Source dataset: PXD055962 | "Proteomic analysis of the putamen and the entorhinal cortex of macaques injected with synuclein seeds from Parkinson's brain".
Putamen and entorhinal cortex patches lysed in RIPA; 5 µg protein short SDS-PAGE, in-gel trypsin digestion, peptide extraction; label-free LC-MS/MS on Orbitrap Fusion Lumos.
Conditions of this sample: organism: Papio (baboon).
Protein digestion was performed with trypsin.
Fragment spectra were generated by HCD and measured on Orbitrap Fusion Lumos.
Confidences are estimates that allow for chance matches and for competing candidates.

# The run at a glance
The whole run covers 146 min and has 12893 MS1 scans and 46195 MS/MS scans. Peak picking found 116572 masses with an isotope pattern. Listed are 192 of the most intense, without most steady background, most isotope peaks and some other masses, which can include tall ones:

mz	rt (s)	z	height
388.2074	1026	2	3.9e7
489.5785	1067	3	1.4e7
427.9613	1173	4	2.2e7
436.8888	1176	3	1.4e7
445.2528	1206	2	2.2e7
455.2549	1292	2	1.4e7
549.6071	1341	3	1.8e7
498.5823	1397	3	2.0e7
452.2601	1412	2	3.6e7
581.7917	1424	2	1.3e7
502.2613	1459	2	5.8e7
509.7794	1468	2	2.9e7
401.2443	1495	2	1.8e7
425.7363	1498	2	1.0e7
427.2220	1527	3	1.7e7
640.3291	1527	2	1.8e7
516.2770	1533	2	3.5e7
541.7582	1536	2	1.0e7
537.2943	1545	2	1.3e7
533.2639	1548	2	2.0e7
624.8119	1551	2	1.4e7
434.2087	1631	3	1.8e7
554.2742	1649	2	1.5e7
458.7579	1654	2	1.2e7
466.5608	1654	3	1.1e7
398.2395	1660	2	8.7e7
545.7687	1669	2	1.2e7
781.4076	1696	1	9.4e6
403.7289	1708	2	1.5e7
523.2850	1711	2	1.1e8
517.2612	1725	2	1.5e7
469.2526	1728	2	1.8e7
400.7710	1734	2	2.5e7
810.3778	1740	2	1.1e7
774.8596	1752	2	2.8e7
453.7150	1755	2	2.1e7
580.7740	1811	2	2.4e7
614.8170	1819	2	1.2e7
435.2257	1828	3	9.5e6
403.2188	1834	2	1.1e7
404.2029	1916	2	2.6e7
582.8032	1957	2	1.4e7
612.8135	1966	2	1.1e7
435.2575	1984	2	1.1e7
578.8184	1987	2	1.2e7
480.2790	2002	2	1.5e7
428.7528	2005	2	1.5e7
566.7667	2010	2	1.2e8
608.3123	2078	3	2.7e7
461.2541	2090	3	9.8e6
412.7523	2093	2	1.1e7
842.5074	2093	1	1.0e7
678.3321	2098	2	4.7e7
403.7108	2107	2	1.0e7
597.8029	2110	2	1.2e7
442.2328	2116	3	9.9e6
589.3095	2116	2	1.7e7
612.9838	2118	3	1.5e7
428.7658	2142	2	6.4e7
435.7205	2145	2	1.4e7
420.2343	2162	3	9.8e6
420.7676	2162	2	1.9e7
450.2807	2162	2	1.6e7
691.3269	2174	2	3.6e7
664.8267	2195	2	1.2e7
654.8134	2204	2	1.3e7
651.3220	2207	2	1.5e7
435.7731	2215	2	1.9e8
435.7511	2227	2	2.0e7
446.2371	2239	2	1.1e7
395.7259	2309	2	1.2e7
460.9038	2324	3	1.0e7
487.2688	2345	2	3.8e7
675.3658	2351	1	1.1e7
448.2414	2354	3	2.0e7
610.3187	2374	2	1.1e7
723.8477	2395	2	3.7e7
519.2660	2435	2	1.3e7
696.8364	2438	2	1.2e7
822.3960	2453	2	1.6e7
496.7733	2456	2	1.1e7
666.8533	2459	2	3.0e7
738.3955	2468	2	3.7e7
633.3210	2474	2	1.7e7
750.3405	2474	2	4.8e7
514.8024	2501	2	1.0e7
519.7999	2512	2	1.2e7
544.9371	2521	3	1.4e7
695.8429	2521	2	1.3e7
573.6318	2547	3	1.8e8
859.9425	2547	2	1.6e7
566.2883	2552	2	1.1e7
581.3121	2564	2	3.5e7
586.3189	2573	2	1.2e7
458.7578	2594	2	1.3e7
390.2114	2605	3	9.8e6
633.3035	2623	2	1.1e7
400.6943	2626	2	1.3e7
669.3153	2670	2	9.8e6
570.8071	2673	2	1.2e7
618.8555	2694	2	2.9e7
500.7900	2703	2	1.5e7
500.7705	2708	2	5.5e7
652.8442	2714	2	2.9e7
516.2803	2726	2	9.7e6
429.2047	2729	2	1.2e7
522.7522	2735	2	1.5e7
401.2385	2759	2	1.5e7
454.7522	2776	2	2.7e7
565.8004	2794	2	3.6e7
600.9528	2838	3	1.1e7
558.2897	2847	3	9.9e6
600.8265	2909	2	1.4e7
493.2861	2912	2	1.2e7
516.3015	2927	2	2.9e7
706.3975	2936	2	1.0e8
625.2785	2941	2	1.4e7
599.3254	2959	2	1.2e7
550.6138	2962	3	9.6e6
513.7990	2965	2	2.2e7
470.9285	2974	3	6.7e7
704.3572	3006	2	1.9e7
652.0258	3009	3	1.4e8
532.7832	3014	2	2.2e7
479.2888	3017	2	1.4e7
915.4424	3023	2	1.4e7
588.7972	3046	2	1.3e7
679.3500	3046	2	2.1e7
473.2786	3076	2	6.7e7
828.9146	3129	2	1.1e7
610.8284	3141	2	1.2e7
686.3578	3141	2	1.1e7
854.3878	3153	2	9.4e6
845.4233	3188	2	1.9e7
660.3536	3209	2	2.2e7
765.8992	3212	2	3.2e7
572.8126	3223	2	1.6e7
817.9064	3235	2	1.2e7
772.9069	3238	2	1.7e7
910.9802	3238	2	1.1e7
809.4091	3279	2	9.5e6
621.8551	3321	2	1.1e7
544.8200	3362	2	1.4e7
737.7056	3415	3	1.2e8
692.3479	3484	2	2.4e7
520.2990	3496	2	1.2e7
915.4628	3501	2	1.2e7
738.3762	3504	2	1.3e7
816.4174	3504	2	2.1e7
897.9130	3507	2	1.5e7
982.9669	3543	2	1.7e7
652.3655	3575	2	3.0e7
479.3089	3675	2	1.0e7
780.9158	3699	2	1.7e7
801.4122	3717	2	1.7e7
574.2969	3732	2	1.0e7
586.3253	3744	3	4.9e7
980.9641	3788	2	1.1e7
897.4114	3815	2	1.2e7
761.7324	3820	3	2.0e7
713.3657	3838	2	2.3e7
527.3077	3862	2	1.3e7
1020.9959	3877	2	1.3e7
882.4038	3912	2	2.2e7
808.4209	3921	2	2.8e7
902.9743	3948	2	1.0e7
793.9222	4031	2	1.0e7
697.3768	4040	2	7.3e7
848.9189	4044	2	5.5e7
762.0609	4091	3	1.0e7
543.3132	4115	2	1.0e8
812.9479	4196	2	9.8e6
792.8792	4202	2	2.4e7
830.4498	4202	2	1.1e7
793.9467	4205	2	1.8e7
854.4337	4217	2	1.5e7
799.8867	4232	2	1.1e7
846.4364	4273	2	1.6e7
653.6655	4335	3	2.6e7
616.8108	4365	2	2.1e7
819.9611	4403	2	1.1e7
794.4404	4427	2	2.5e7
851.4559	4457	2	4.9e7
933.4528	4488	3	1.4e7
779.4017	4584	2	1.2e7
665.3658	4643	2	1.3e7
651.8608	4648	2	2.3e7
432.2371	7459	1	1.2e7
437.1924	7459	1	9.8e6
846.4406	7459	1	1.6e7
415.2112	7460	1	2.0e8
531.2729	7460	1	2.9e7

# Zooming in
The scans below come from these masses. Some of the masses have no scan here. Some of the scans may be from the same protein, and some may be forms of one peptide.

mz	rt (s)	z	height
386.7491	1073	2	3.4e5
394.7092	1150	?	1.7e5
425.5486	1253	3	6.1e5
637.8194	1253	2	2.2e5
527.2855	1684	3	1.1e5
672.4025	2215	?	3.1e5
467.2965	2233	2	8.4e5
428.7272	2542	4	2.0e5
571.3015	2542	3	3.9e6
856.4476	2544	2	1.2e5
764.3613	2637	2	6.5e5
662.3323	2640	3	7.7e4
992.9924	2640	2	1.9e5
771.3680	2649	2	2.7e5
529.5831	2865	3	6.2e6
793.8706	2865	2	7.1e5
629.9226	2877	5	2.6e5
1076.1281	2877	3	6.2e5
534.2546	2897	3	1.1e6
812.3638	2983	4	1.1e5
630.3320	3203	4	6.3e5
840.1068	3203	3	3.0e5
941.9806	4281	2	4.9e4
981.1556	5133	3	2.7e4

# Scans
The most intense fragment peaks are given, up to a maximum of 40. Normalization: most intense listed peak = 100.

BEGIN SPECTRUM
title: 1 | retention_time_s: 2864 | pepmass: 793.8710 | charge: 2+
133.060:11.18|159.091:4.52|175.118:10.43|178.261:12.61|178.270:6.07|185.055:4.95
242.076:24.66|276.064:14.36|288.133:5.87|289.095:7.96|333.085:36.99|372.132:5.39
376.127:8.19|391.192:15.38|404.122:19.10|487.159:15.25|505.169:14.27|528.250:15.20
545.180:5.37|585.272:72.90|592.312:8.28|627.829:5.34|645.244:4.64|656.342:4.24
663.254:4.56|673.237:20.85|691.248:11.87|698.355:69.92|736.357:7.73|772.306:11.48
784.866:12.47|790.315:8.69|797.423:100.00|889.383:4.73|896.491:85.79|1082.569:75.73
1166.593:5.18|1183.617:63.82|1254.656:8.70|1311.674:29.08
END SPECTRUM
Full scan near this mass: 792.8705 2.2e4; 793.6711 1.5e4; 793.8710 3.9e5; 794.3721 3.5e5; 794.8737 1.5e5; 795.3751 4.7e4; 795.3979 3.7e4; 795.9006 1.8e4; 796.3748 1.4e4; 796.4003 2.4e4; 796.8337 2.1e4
Peak assignments: y1 (175.118), y3 (391.192), y4 (528.250), y5 (585.272), y6 (698.355), y7 (797.423), y8 (896.491), y9 (1082.569), y10 (1183.617), y10++ (592.312), y11 (1254.656), y11++ (627.829), y12 (1311.674), y12++ (656.342), y13++ (736.357), b2 (276.064), b3 (333.085), b4 (404.122), b5 (505.169), b6 (691.248), b7 (790.315), b8 (889.383), y10-NH3 (1166.593), b5-H2O (487.159), b6-H2O (673.237), b7-H2O (772.306), a4 (376.127), a6 (663.254), p-H2O++ (784.866), int(TW) (288.133), int(C(cam)GA) (289.095), Imm-W (159.091)
First choice: DC(cam)GATWVVLGHSER
Est. probability: 99%
Close rivals: none close
From: Triosephosphate isomerase (A0A096NGJ9, Papio anubis)

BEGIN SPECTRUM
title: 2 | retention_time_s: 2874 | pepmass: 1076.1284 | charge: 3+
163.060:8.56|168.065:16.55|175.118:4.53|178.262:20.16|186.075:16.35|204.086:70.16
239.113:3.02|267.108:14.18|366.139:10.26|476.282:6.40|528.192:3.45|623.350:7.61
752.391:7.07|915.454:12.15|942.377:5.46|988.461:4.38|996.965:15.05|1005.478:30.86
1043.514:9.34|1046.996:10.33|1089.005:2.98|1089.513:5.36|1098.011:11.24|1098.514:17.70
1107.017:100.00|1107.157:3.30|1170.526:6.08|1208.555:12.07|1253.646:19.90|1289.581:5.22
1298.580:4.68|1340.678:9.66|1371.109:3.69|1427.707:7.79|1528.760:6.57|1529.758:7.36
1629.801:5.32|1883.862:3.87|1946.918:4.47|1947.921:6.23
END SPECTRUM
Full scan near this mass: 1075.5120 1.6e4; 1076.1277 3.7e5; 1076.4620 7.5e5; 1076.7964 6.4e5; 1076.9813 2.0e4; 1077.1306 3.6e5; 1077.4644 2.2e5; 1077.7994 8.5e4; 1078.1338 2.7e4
Peak assignments: y1 (175.118), y4 (476.282), y5 (623.350), y6 (752.391), y7 (915.454), y8 (1043.514), y10 (1253.646), y11 (1340.678), y12 (1427.707), y13 (1528.760), y14 (1629.801), b2 (267.108), a2 (239.113), HexNAc-2H2O oxonium (168.065), HexNAc-H2O oxonium (186.075), HexNAc oxonium (204.086), HexHexNAc oxonium (366.139), Hex2HexNAc oxonium (528.192), Y0++ (1005.478), Y1++ (1107.017), Y2++ (1208.555), Y3++ (1289.581), y13 isotope (1529.758)
First choice: HEN(HexNAc2Hex5)TTSSPIQYEFSLTR
Est. probability: 90%
Close rivals: none close
From: Thy-1 membrane glycoprotein (THY1, A0A096N7S0, Papio anubis)

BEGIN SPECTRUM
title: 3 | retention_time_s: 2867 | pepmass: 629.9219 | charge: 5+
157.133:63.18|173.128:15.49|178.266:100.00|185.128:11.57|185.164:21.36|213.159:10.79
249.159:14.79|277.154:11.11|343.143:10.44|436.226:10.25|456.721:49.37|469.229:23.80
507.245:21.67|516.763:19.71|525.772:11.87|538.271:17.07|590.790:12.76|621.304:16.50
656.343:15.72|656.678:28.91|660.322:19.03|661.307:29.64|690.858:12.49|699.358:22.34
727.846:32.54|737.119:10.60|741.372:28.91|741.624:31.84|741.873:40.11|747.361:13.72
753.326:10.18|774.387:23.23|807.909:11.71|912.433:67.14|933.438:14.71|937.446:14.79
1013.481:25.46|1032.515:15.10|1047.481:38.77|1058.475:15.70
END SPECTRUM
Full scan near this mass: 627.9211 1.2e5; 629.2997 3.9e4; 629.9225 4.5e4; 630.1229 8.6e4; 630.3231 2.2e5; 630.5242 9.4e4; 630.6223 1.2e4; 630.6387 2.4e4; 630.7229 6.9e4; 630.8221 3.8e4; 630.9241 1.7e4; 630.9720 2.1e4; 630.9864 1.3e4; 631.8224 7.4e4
Peak assignments: y5 (621.304), y8 (912.433), y8++ (456.721), y9 (1013.481), y9++ (507.245), y13++ (727.846), y18+++ (656.343), y19+++ (699.358), b2 (185.128), b6 (661.307), b7 (774.387), b8 (937.446), b8++ (469.229), b9++ (525.772), b9-H2O (1032.515), b9-H2O++ (516.763), b12-H2O++ (660.322), a2 (157.133), int(IY-CO) (249.159), int(IY) (277.154), int(PNM) (343.143), y18+++ isotope (656.678)
First choice: ALSDHHIYLEGTLLKPNMVTPGHAC(pam)TQK
Est. probability: 35%
Close rivals: something unlisted (prob. 65%)
From: Fructose-bisphosphate aldolase (A0A2I3LTA4, Papio anubis), if the peptide is right

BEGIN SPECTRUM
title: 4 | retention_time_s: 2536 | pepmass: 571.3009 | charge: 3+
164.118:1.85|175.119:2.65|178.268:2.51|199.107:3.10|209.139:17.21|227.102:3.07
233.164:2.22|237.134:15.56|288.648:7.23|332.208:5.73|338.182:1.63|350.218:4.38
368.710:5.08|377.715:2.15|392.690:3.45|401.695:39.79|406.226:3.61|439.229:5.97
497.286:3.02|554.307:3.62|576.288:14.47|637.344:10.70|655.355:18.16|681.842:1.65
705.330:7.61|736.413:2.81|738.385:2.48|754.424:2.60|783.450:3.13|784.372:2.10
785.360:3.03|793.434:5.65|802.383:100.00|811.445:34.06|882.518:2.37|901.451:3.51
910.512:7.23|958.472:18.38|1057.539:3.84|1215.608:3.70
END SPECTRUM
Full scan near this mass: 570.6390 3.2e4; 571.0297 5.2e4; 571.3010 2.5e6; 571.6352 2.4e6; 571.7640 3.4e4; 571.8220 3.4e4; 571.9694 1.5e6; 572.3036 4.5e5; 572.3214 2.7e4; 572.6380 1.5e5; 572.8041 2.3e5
Peak assignments: y1 (175.119), y2 (338.182), y3 (439.229), y4 (576.288), y4++ (288.648), y5 (705.330), y6 (802.383), y6++ (401.695), y7 (901.451), y8 (958.472), y9 (1057.539), y11 (1215.608), y12++ (681.842), y13++ (738.385), b2 (237.134), b3 (350.218), b4 (497.286), b5 (554.307), b6 (655.355), b7 (754.424), b7++ (377.715), b8 (811.445), b8++ (406.226), b9 (910.512), y6-H2O (784.372), y6-NH3 (785.360), y6-H2O++ (392.690), b3-H2O (332.208), b7-H2O (736.413), b7-H2O++ (368.710), b8-H2O (793.434), a2 (209.139), a8 (783.450), a9 (882.518), int(PE-CO) (199.107), int(PE) (227.102)
First choice: HVLFGTVGVPEHTYR
Est. probability: 99%
Close rivals: none close
From: Thy-1 membrane glycoprotein (THY1, A0A096N7S0, Papio anubis)

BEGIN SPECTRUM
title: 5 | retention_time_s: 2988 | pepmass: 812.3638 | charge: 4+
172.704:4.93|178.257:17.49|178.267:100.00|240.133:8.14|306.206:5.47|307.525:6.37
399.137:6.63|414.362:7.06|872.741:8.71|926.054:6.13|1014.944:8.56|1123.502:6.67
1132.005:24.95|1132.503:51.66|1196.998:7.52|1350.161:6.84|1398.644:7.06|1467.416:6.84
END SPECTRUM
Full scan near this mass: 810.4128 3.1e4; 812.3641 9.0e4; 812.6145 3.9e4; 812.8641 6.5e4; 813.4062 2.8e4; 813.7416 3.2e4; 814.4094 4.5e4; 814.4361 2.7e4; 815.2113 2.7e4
Peak assignments: none
First choice: unknown

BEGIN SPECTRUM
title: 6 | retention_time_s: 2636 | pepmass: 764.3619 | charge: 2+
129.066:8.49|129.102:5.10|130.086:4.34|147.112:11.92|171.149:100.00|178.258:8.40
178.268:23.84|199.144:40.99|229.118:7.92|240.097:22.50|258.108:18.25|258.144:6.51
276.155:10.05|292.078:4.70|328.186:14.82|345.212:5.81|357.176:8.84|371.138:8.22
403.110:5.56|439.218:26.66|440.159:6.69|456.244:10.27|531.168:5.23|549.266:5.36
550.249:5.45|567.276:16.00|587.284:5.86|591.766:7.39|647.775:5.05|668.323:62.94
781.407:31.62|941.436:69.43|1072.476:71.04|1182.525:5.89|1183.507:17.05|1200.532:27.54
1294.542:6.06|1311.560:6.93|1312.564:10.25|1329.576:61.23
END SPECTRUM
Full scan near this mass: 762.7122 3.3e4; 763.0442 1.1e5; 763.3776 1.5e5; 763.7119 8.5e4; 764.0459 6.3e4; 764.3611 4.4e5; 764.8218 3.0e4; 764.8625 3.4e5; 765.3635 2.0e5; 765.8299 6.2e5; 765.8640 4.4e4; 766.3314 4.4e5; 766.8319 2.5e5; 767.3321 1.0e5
Peak assignments: y1 (147.112), y2 (276.155), y3 (439.218), y4 (567.276), y5 (668.323), y6 (781.407), y7 (941.436), y8 (1072.476), y9 (1200.532), y10 (1329.576), b2 (199.144), b3 (328.186), b4 (456.244), b5 (587.284), y1-H2O (129.102), y1-NH3 (130.086), y2-H2O (258.144), y4-H2O (549.266), y4-NH3 (550.249), y9-H2O (1182.525), y9-NH3 (1183.507), y9-H2O++ (591.766), y10-H2O (1311.560), a2 (171.149), int(VE) (229.118), int(EQ-H2O) (240.097), int(EQ) (258.108), int(MC(cam)) (292.078), int(VEQ) (357.176), y10-H2O isotope (1312.564)
First choice: VVEQMC(cam)ITQYEK
Est. probability: 99%
Close rivals: none close
From: Major prion protein (PRNP, A0A096MLU4, Papio anubis)

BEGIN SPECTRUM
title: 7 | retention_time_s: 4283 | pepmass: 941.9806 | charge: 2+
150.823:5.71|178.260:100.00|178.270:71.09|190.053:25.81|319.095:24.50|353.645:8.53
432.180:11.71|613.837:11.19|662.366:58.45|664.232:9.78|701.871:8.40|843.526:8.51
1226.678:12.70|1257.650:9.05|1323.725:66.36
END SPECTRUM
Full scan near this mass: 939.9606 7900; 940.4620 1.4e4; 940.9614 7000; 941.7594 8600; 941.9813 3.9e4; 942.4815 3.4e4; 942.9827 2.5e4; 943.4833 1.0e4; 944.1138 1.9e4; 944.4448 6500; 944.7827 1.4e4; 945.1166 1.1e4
Peak assignments: y12 (1226.678), y12++ (613.837), y13 (1323.725), y13++ (662.366), b1 (190.053), b2 (319.095), b3 (432.180)
First choice: (ac)-M(ox)ELQPPEASTAVVSIPR
Est. probability: 90%
Close rivals: none close
From: Amino acid transporter heavy chain SLC3A2 (SLC3A2, A0A2I3N0V4, Papio anubis)

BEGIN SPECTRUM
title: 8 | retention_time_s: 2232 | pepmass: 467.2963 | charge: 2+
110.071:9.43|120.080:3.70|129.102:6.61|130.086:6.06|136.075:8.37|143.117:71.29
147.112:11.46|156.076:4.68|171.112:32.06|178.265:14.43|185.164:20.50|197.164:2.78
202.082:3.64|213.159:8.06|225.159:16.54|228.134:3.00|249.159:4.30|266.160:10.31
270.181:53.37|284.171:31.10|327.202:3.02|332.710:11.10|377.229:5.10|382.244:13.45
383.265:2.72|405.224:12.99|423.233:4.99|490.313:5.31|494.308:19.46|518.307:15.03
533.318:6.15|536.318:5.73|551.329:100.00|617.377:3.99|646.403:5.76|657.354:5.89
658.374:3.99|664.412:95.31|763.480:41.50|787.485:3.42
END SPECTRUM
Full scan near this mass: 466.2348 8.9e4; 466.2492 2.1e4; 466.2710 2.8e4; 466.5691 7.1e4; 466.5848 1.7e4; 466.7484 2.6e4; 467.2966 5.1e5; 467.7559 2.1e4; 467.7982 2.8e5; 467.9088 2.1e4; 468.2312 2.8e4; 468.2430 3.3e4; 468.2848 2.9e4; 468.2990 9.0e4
Peak assignments: y1 (147.112), y2 (284.171), y4 (494.308), y5 (551.329), y6 (664.412), y6++ (332.710), y7 (763.480), y7++ (382.244), b2 (171.112), b3 (270.181), b4 (383.265), b8 (787.485), y1-H2O (129.102), y1-NH3 (130.086), y2-H2O (266.160), a2 (143.117), int(LV-CO) (185.164), int(LV) (213.159), int(GPLH) (405.224), Imm-H (110.071)
First choice: GLVLGPLHK
Est. probability: 99%
Close rivals: none close
From: Amino acid transporter heavy chain SLC3A2 (SLC3A2, A0A2I3N0V4, Papio anubis)

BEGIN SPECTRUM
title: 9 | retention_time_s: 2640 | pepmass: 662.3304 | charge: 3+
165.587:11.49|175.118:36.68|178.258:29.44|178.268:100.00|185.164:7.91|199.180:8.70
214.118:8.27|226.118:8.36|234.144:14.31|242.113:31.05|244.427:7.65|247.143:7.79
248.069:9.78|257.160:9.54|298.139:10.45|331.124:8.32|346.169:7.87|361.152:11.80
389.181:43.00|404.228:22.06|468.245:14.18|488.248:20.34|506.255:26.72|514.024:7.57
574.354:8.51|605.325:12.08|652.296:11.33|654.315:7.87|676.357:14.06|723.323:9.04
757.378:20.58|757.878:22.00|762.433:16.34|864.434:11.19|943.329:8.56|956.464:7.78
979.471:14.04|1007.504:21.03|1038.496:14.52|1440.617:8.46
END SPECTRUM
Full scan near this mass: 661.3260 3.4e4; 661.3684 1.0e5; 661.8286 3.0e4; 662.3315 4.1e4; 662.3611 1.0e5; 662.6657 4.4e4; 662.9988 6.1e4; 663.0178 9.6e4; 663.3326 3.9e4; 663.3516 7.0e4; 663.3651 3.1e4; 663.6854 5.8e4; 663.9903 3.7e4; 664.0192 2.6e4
Peak assignments: y2 (234.144), y6 (506.255), y7 (605.325), y8 (676.357), y10 (864.434), y11 (979.471), b5 (468.245), y6-H2O (488.248)
First choice: VAPAEPQEALDSTAVGGSASK
Est. probability: 90%
Close rivals: none close
From: Triokinase/FMN cyclase (TKFC, A0A096MPA6, Papio anubis)

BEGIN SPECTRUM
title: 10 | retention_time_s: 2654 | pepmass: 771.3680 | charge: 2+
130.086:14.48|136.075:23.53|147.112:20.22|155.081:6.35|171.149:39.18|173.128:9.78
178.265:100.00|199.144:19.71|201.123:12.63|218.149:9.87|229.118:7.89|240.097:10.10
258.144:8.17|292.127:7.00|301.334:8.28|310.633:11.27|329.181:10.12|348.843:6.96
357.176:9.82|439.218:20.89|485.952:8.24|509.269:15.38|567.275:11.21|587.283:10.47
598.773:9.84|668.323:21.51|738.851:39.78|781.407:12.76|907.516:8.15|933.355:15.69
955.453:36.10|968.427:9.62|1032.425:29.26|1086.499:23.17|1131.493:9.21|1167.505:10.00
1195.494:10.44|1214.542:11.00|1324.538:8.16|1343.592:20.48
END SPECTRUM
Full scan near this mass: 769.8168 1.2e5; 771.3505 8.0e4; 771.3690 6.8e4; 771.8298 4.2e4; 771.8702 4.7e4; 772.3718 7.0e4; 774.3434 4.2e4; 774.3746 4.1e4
Relative to scan 6, the neutral mass is about 14.01 Da heavier. Recurring here: that scan's b2, b5, y1, y3, y4, y5 and y6. Moved by the same mass: that scan's y7 to 955.453, y8 to 1086.499, y9 to 1214.542, y10 to 1343.592.
Peak assignments: y1 (147.112), y3 (439.218), y4 (567.275), y5 (668.323), y6 (781.407), y7 (955.453), y8 (1086.499), y9 (1214.542), y10 (1343.592), b2 (199.144), b5 (587.283), y1-NH3 (130.086), y2-H2O (258.144), y9-H2O++ (598.773), a2 (171.149), int(VE-CO) (201.123), int(VE) (229.118), int(QY) (292.127), int(VEQ) (357.176), Imm-Y (136.075)
First choice: VVEQMC(pam)ITQYEK
Est. probability: 90%
Close rivals: none close
From: Major prion protein (PRNP, A0A096MLU4, Papio anubis)

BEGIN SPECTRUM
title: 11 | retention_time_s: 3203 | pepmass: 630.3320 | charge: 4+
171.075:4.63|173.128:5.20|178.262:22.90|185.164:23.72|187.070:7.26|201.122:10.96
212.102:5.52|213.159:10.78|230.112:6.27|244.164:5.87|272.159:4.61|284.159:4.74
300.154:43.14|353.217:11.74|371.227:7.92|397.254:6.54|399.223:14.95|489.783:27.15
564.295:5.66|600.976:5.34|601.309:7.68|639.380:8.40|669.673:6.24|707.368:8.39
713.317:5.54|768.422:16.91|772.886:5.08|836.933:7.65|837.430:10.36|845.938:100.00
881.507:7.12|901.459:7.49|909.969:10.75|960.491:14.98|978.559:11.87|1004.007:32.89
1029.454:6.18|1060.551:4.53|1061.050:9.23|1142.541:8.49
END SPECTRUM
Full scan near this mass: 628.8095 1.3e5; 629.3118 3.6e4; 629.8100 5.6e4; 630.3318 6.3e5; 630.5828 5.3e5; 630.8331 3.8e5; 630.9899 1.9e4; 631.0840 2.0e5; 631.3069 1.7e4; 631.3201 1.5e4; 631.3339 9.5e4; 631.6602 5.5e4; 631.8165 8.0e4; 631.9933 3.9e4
Peak assignments: y3 (397.254), y5 (639.380), y6 (768.422), y7 (881.507), y8 (978.559), y8++ (489.783), y15++ (845.938), y15+++ (564.295), y16++ (909.969), y17++ (960.491), y18++ (1004.007), y18+++ (669.673), y19++ (1060.551), y19+++ (707.368), b2 (187.070), b3 (300.154), b4 (399.223), y15-H2O++ (836.933), y15-NH3++ (837.430), y16-NH3++ (901.459), a3 (272.159), a4 (371.227), int(LS-CO) (173.128), int(LV-CO) (185.164), int(LS) (201.122), int(TQ-H2O) (212.102), int(LV) (213.159), int(TQ) (230.112), y19++ isotope (1061.050)
First choice: ADLVLSTQPGREEGSPLELEHLK
Est. probability: 99%
Close rivals: none close
From: Amino acid transporter heavy chain SLC3A2 (SLC3A2, A0A2I3N0V4, Papio anubis)

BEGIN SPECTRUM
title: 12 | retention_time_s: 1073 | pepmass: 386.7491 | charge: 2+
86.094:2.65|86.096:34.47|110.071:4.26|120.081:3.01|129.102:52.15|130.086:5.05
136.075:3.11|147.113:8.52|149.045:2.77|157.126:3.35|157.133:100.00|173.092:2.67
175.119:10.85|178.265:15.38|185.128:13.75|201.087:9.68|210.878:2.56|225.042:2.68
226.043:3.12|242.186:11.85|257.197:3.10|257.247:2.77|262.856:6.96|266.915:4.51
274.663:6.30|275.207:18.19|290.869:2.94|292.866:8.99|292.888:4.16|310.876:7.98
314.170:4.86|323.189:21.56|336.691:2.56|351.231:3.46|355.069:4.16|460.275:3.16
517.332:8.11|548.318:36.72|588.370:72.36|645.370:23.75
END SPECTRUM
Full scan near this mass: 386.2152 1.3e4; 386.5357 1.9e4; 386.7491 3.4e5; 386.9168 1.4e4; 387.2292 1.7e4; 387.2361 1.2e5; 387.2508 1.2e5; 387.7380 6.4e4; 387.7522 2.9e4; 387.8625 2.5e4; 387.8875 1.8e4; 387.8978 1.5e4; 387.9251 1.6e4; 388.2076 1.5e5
Peak assignments: y1 (147.113), y2 (275.207), y4 (517.332), y5 (588.370), y6++ (351.231), b2 (185.128), y1-H2O (129.102), y1-NH3 (130.086), y2-H2O (257.197), a2 (157.133), int(AE-CO) (173.092), int(AE) (201.087), int(IK) (242.186), int(IAE) (314.170), Imm-L/I (86.096)
First choice: AIAEIKK
Est. probability: 98%
Close rivals: none close
From: Succinate dehydrogenase [ubiquinone] iron-sulfur subunit, mitochondrial (A0A096MXT4, Papio anubis)

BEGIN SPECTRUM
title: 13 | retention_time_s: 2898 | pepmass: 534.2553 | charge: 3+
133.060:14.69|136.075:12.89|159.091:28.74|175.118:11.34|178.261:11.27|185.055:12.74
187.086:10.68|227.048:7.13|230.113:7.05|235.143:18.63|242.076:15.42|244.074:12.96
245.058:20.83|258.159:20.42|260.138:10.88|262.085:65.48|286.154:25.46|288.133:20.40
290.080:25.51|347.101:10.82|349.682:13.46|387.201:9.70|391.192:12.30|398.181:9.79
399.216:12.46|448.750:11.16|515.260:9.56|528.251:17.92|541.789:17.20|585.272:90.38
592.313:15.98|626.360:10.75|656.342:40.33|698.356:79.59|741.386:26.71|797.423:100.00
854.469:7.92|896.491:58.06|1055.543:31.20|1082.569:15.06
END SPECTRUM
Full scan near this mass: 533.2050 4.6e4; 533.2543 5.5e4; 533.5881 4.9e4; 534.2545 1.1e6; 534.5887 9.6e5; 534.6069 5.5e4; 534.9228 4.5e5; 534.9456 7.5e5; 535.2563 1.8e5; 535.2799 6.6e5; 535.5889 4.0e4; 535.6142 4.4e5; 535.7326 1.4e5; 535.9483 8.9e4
Peak assignments: none
First choice: not identified

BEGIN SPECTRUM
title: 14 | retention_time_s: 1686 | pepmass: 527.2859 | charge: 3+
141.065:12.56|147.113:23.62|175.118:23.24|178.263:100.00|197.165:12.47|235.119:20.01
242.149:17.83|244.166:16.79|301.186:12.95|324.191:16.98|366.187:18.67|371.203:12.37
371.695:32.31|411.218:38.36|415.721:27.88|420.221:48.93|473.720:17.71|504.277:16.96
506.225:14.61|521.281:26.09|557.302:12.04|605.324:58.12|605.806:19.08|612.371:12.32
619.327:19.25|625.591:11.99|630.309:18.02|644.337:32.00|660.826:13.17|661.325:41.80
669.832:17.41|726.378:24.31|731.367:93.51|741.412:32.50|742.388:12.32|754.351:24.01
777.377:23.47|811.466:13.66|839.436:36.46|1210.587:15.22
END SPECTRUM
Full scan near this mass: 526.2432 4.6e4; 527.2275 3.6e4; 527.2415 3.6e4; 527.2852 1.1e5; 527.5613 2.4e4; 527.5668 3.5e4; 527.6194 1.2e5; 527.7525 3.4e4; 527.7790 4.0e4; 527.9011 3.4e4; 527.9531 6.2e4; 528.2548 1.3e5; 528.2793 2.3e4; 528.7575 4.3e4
Peak assignments: y1 (175.118), y4 (504.277), y5 (605.324), y6 (742.388), y6++ (371.695), y7 (839.436), y7++ (420.221), y10++ (605.806), y11++ (669.832), y12++ (726.378), b5 (612.371), b6 (741.412), y11-H2O++ (660.826), y11-NH3++ (661.325), b7-NH3++ (411.218), p-H2O+++ (521.281), int(PH) (235.119), int(LQ) (242.149)
First choice: KLQLEEPHTETVR
Est. probability: 99%
Close rivals: none close
From: Alpha-2-macroglobulin (A0A8I5NIG6, Papio anubis)

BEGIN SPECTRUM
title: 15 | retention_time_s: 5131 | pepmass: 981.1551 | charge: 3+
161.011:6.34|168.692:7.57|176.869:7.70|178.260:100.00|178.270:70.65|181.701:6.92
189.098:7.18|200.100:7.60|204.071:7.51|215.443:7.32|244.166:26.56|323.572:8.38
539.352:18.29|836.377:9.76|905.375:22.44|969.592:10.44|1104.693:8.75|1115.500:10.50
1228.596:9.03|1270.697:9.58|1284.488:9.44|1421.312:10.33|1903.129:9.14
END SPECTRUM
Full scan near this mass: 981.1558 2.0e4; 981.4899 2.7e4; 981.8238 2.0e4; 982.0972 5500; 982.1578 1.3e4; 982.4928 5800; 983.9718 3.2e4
Peak assignments: y2 (244.166), y5 (539.352), y12 (1270.697), b10 (905.375), b12 (1115.500), b13 (1228.596), b17++ (836.377), int(GAA) (200.100)
First choice: N(deam)GAAGPHSPDPLLDEQAFGDLADLPVVPK
Est. probability: 50%
Close rivals: something unlisted (prob. 50%)
From: CDC42 effector protein 4 (CDC42EP4, A0A8I5QZF2, Papio anubis), if the peptide is right

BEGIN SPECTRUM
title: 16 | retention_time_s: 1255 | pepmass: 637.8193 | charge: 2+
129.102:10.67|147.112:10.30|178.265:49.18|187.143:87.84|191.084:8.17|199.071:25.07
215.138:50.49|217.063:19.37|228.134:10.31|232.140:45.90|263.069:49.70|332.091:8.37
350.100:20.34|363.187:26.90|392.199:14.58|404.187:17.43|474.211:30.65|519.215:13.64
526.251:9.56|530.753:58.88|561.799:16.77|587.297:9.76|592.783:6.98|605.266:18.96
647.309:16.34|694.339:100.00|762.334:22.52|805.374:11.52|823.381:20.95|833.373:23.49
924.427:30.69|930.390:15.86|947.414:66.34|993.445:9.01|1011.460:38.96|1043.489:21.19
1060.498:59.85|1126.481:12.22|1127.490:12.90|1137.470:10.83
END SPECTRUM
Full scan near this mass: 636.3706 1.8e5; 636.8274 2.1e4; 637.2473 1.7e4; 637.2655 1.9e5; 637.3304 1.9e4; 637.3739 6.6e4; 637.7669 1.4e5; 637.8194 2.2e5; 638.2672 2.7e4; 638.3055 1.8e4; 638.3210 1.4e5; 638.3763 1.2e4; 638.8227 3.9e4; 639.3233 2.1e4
Peak assignments: y2 (232.140), y4 (404.187), y5 (519.215), y6 (647.309), y7 (762.334), y8 (833.373), y9 (947.414), y9++ (474.211), y10 (1060.498), y10++ (530.753), y11++ (587.297), b2 (215.138), b10 (1043.489), y9-NH3 (930.390), a2 (187.143), int(IN) (228.134)
First choice: TIINADKDGDGR
Est. probability: 99%
Close rivals: none close
From: Protein phosphatase 3 regulatory subunit B, alpha (PPP3R1, A0A2I3LGY3, Papio anubis)

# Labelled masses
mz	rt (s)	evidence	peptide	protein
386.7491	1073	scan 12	AIAEIKK	Succinate dehydrogenase [ubiquinone] iron-sulfur subunit, mitochondrial (A0A096MXT4)
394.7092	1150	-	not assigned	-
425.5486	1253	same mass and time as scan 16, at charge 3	TIINADKDGDGR	PPP3R1
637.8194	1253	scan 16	TIINADKDGDGR	PPP3R1
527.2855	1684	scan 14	KLQLEEPHTETVR	Alpha-2-macroglobulin (A0A8I5NIG6)
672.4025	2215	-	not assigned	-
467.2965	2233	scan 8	GLVLGPLHK	SLC3A2
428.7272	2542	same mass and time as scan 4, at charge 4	HVLFGTVGVPEHTYR	THY1
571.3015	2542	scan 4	HVLFGTVGVPEHTYR	THY1
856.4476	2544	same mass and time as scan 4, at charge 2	HVLFGTVGVPEHTYR	THY1
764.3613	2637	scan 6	VVEQMC(cam)ITQYEK	PRNP
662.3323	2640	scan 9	VAPAEPQEALDSTAVGGSASK	TKFC
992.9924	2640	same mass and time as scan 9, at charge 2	VAPAEPQEALDSTAVGGSASK	TKFC
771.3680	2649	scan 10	VVEQMC(pam)ITQYEK	PRNP
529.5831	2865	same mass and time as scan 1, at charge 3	DC(cam)GATWVVLGHSER	Triosephosphate isomerase (A0A096NGJ9)
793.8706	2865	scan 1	DC(cam)GATWVVLGHSER	Triosephosphate isomerase (A0A096NGJ9)
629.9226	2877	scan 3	ALSDHHIYLEGTLLKPNMVTPGHAC(pam)TQK (only a guess)	Fructose-bisphosphate aldolase (A0A2I3LTA4), if the peptide is right
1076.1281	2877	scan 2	HEN(HexNAc2Hex5)TTSSPIQYEFSLTR	THY1
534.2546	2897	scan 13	not assigned	-
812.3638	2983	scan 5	not assigned	-
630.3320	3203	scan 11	ADLVLSTQPGREEGSPLELEHLK	SLC3A2
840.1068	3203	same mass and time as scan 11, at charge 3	ADLVLSTQPGREEGSPLELEHLK	SLC3A2
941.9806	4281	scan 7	(ac)-M(ox)ELQPPEASTAVVSIPR	SLC3A2
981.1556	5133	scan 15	N(deam)GAAGPHSPDPLLDEQAFGDLADLPVVPK (only a guess)	CDC42EP4, if the peptide is right

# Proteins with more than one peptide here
- Scans 2 and 4: 2 peptides of Thy-1 membrane glycoprotein (THY1, A0A096N7S0, Papio anubis). These scans cover residues 40-56 and 61-75 of its 165 residues.
- Scans 7, 8 and 11: 3 peptides of Amino acid transporter heavy chain SLC3A2 (SLC3A2, A0A2I3N0V4, Papio anubis). These scans cover residues 1-17, 228-236 and 563-585 of its 600 residues.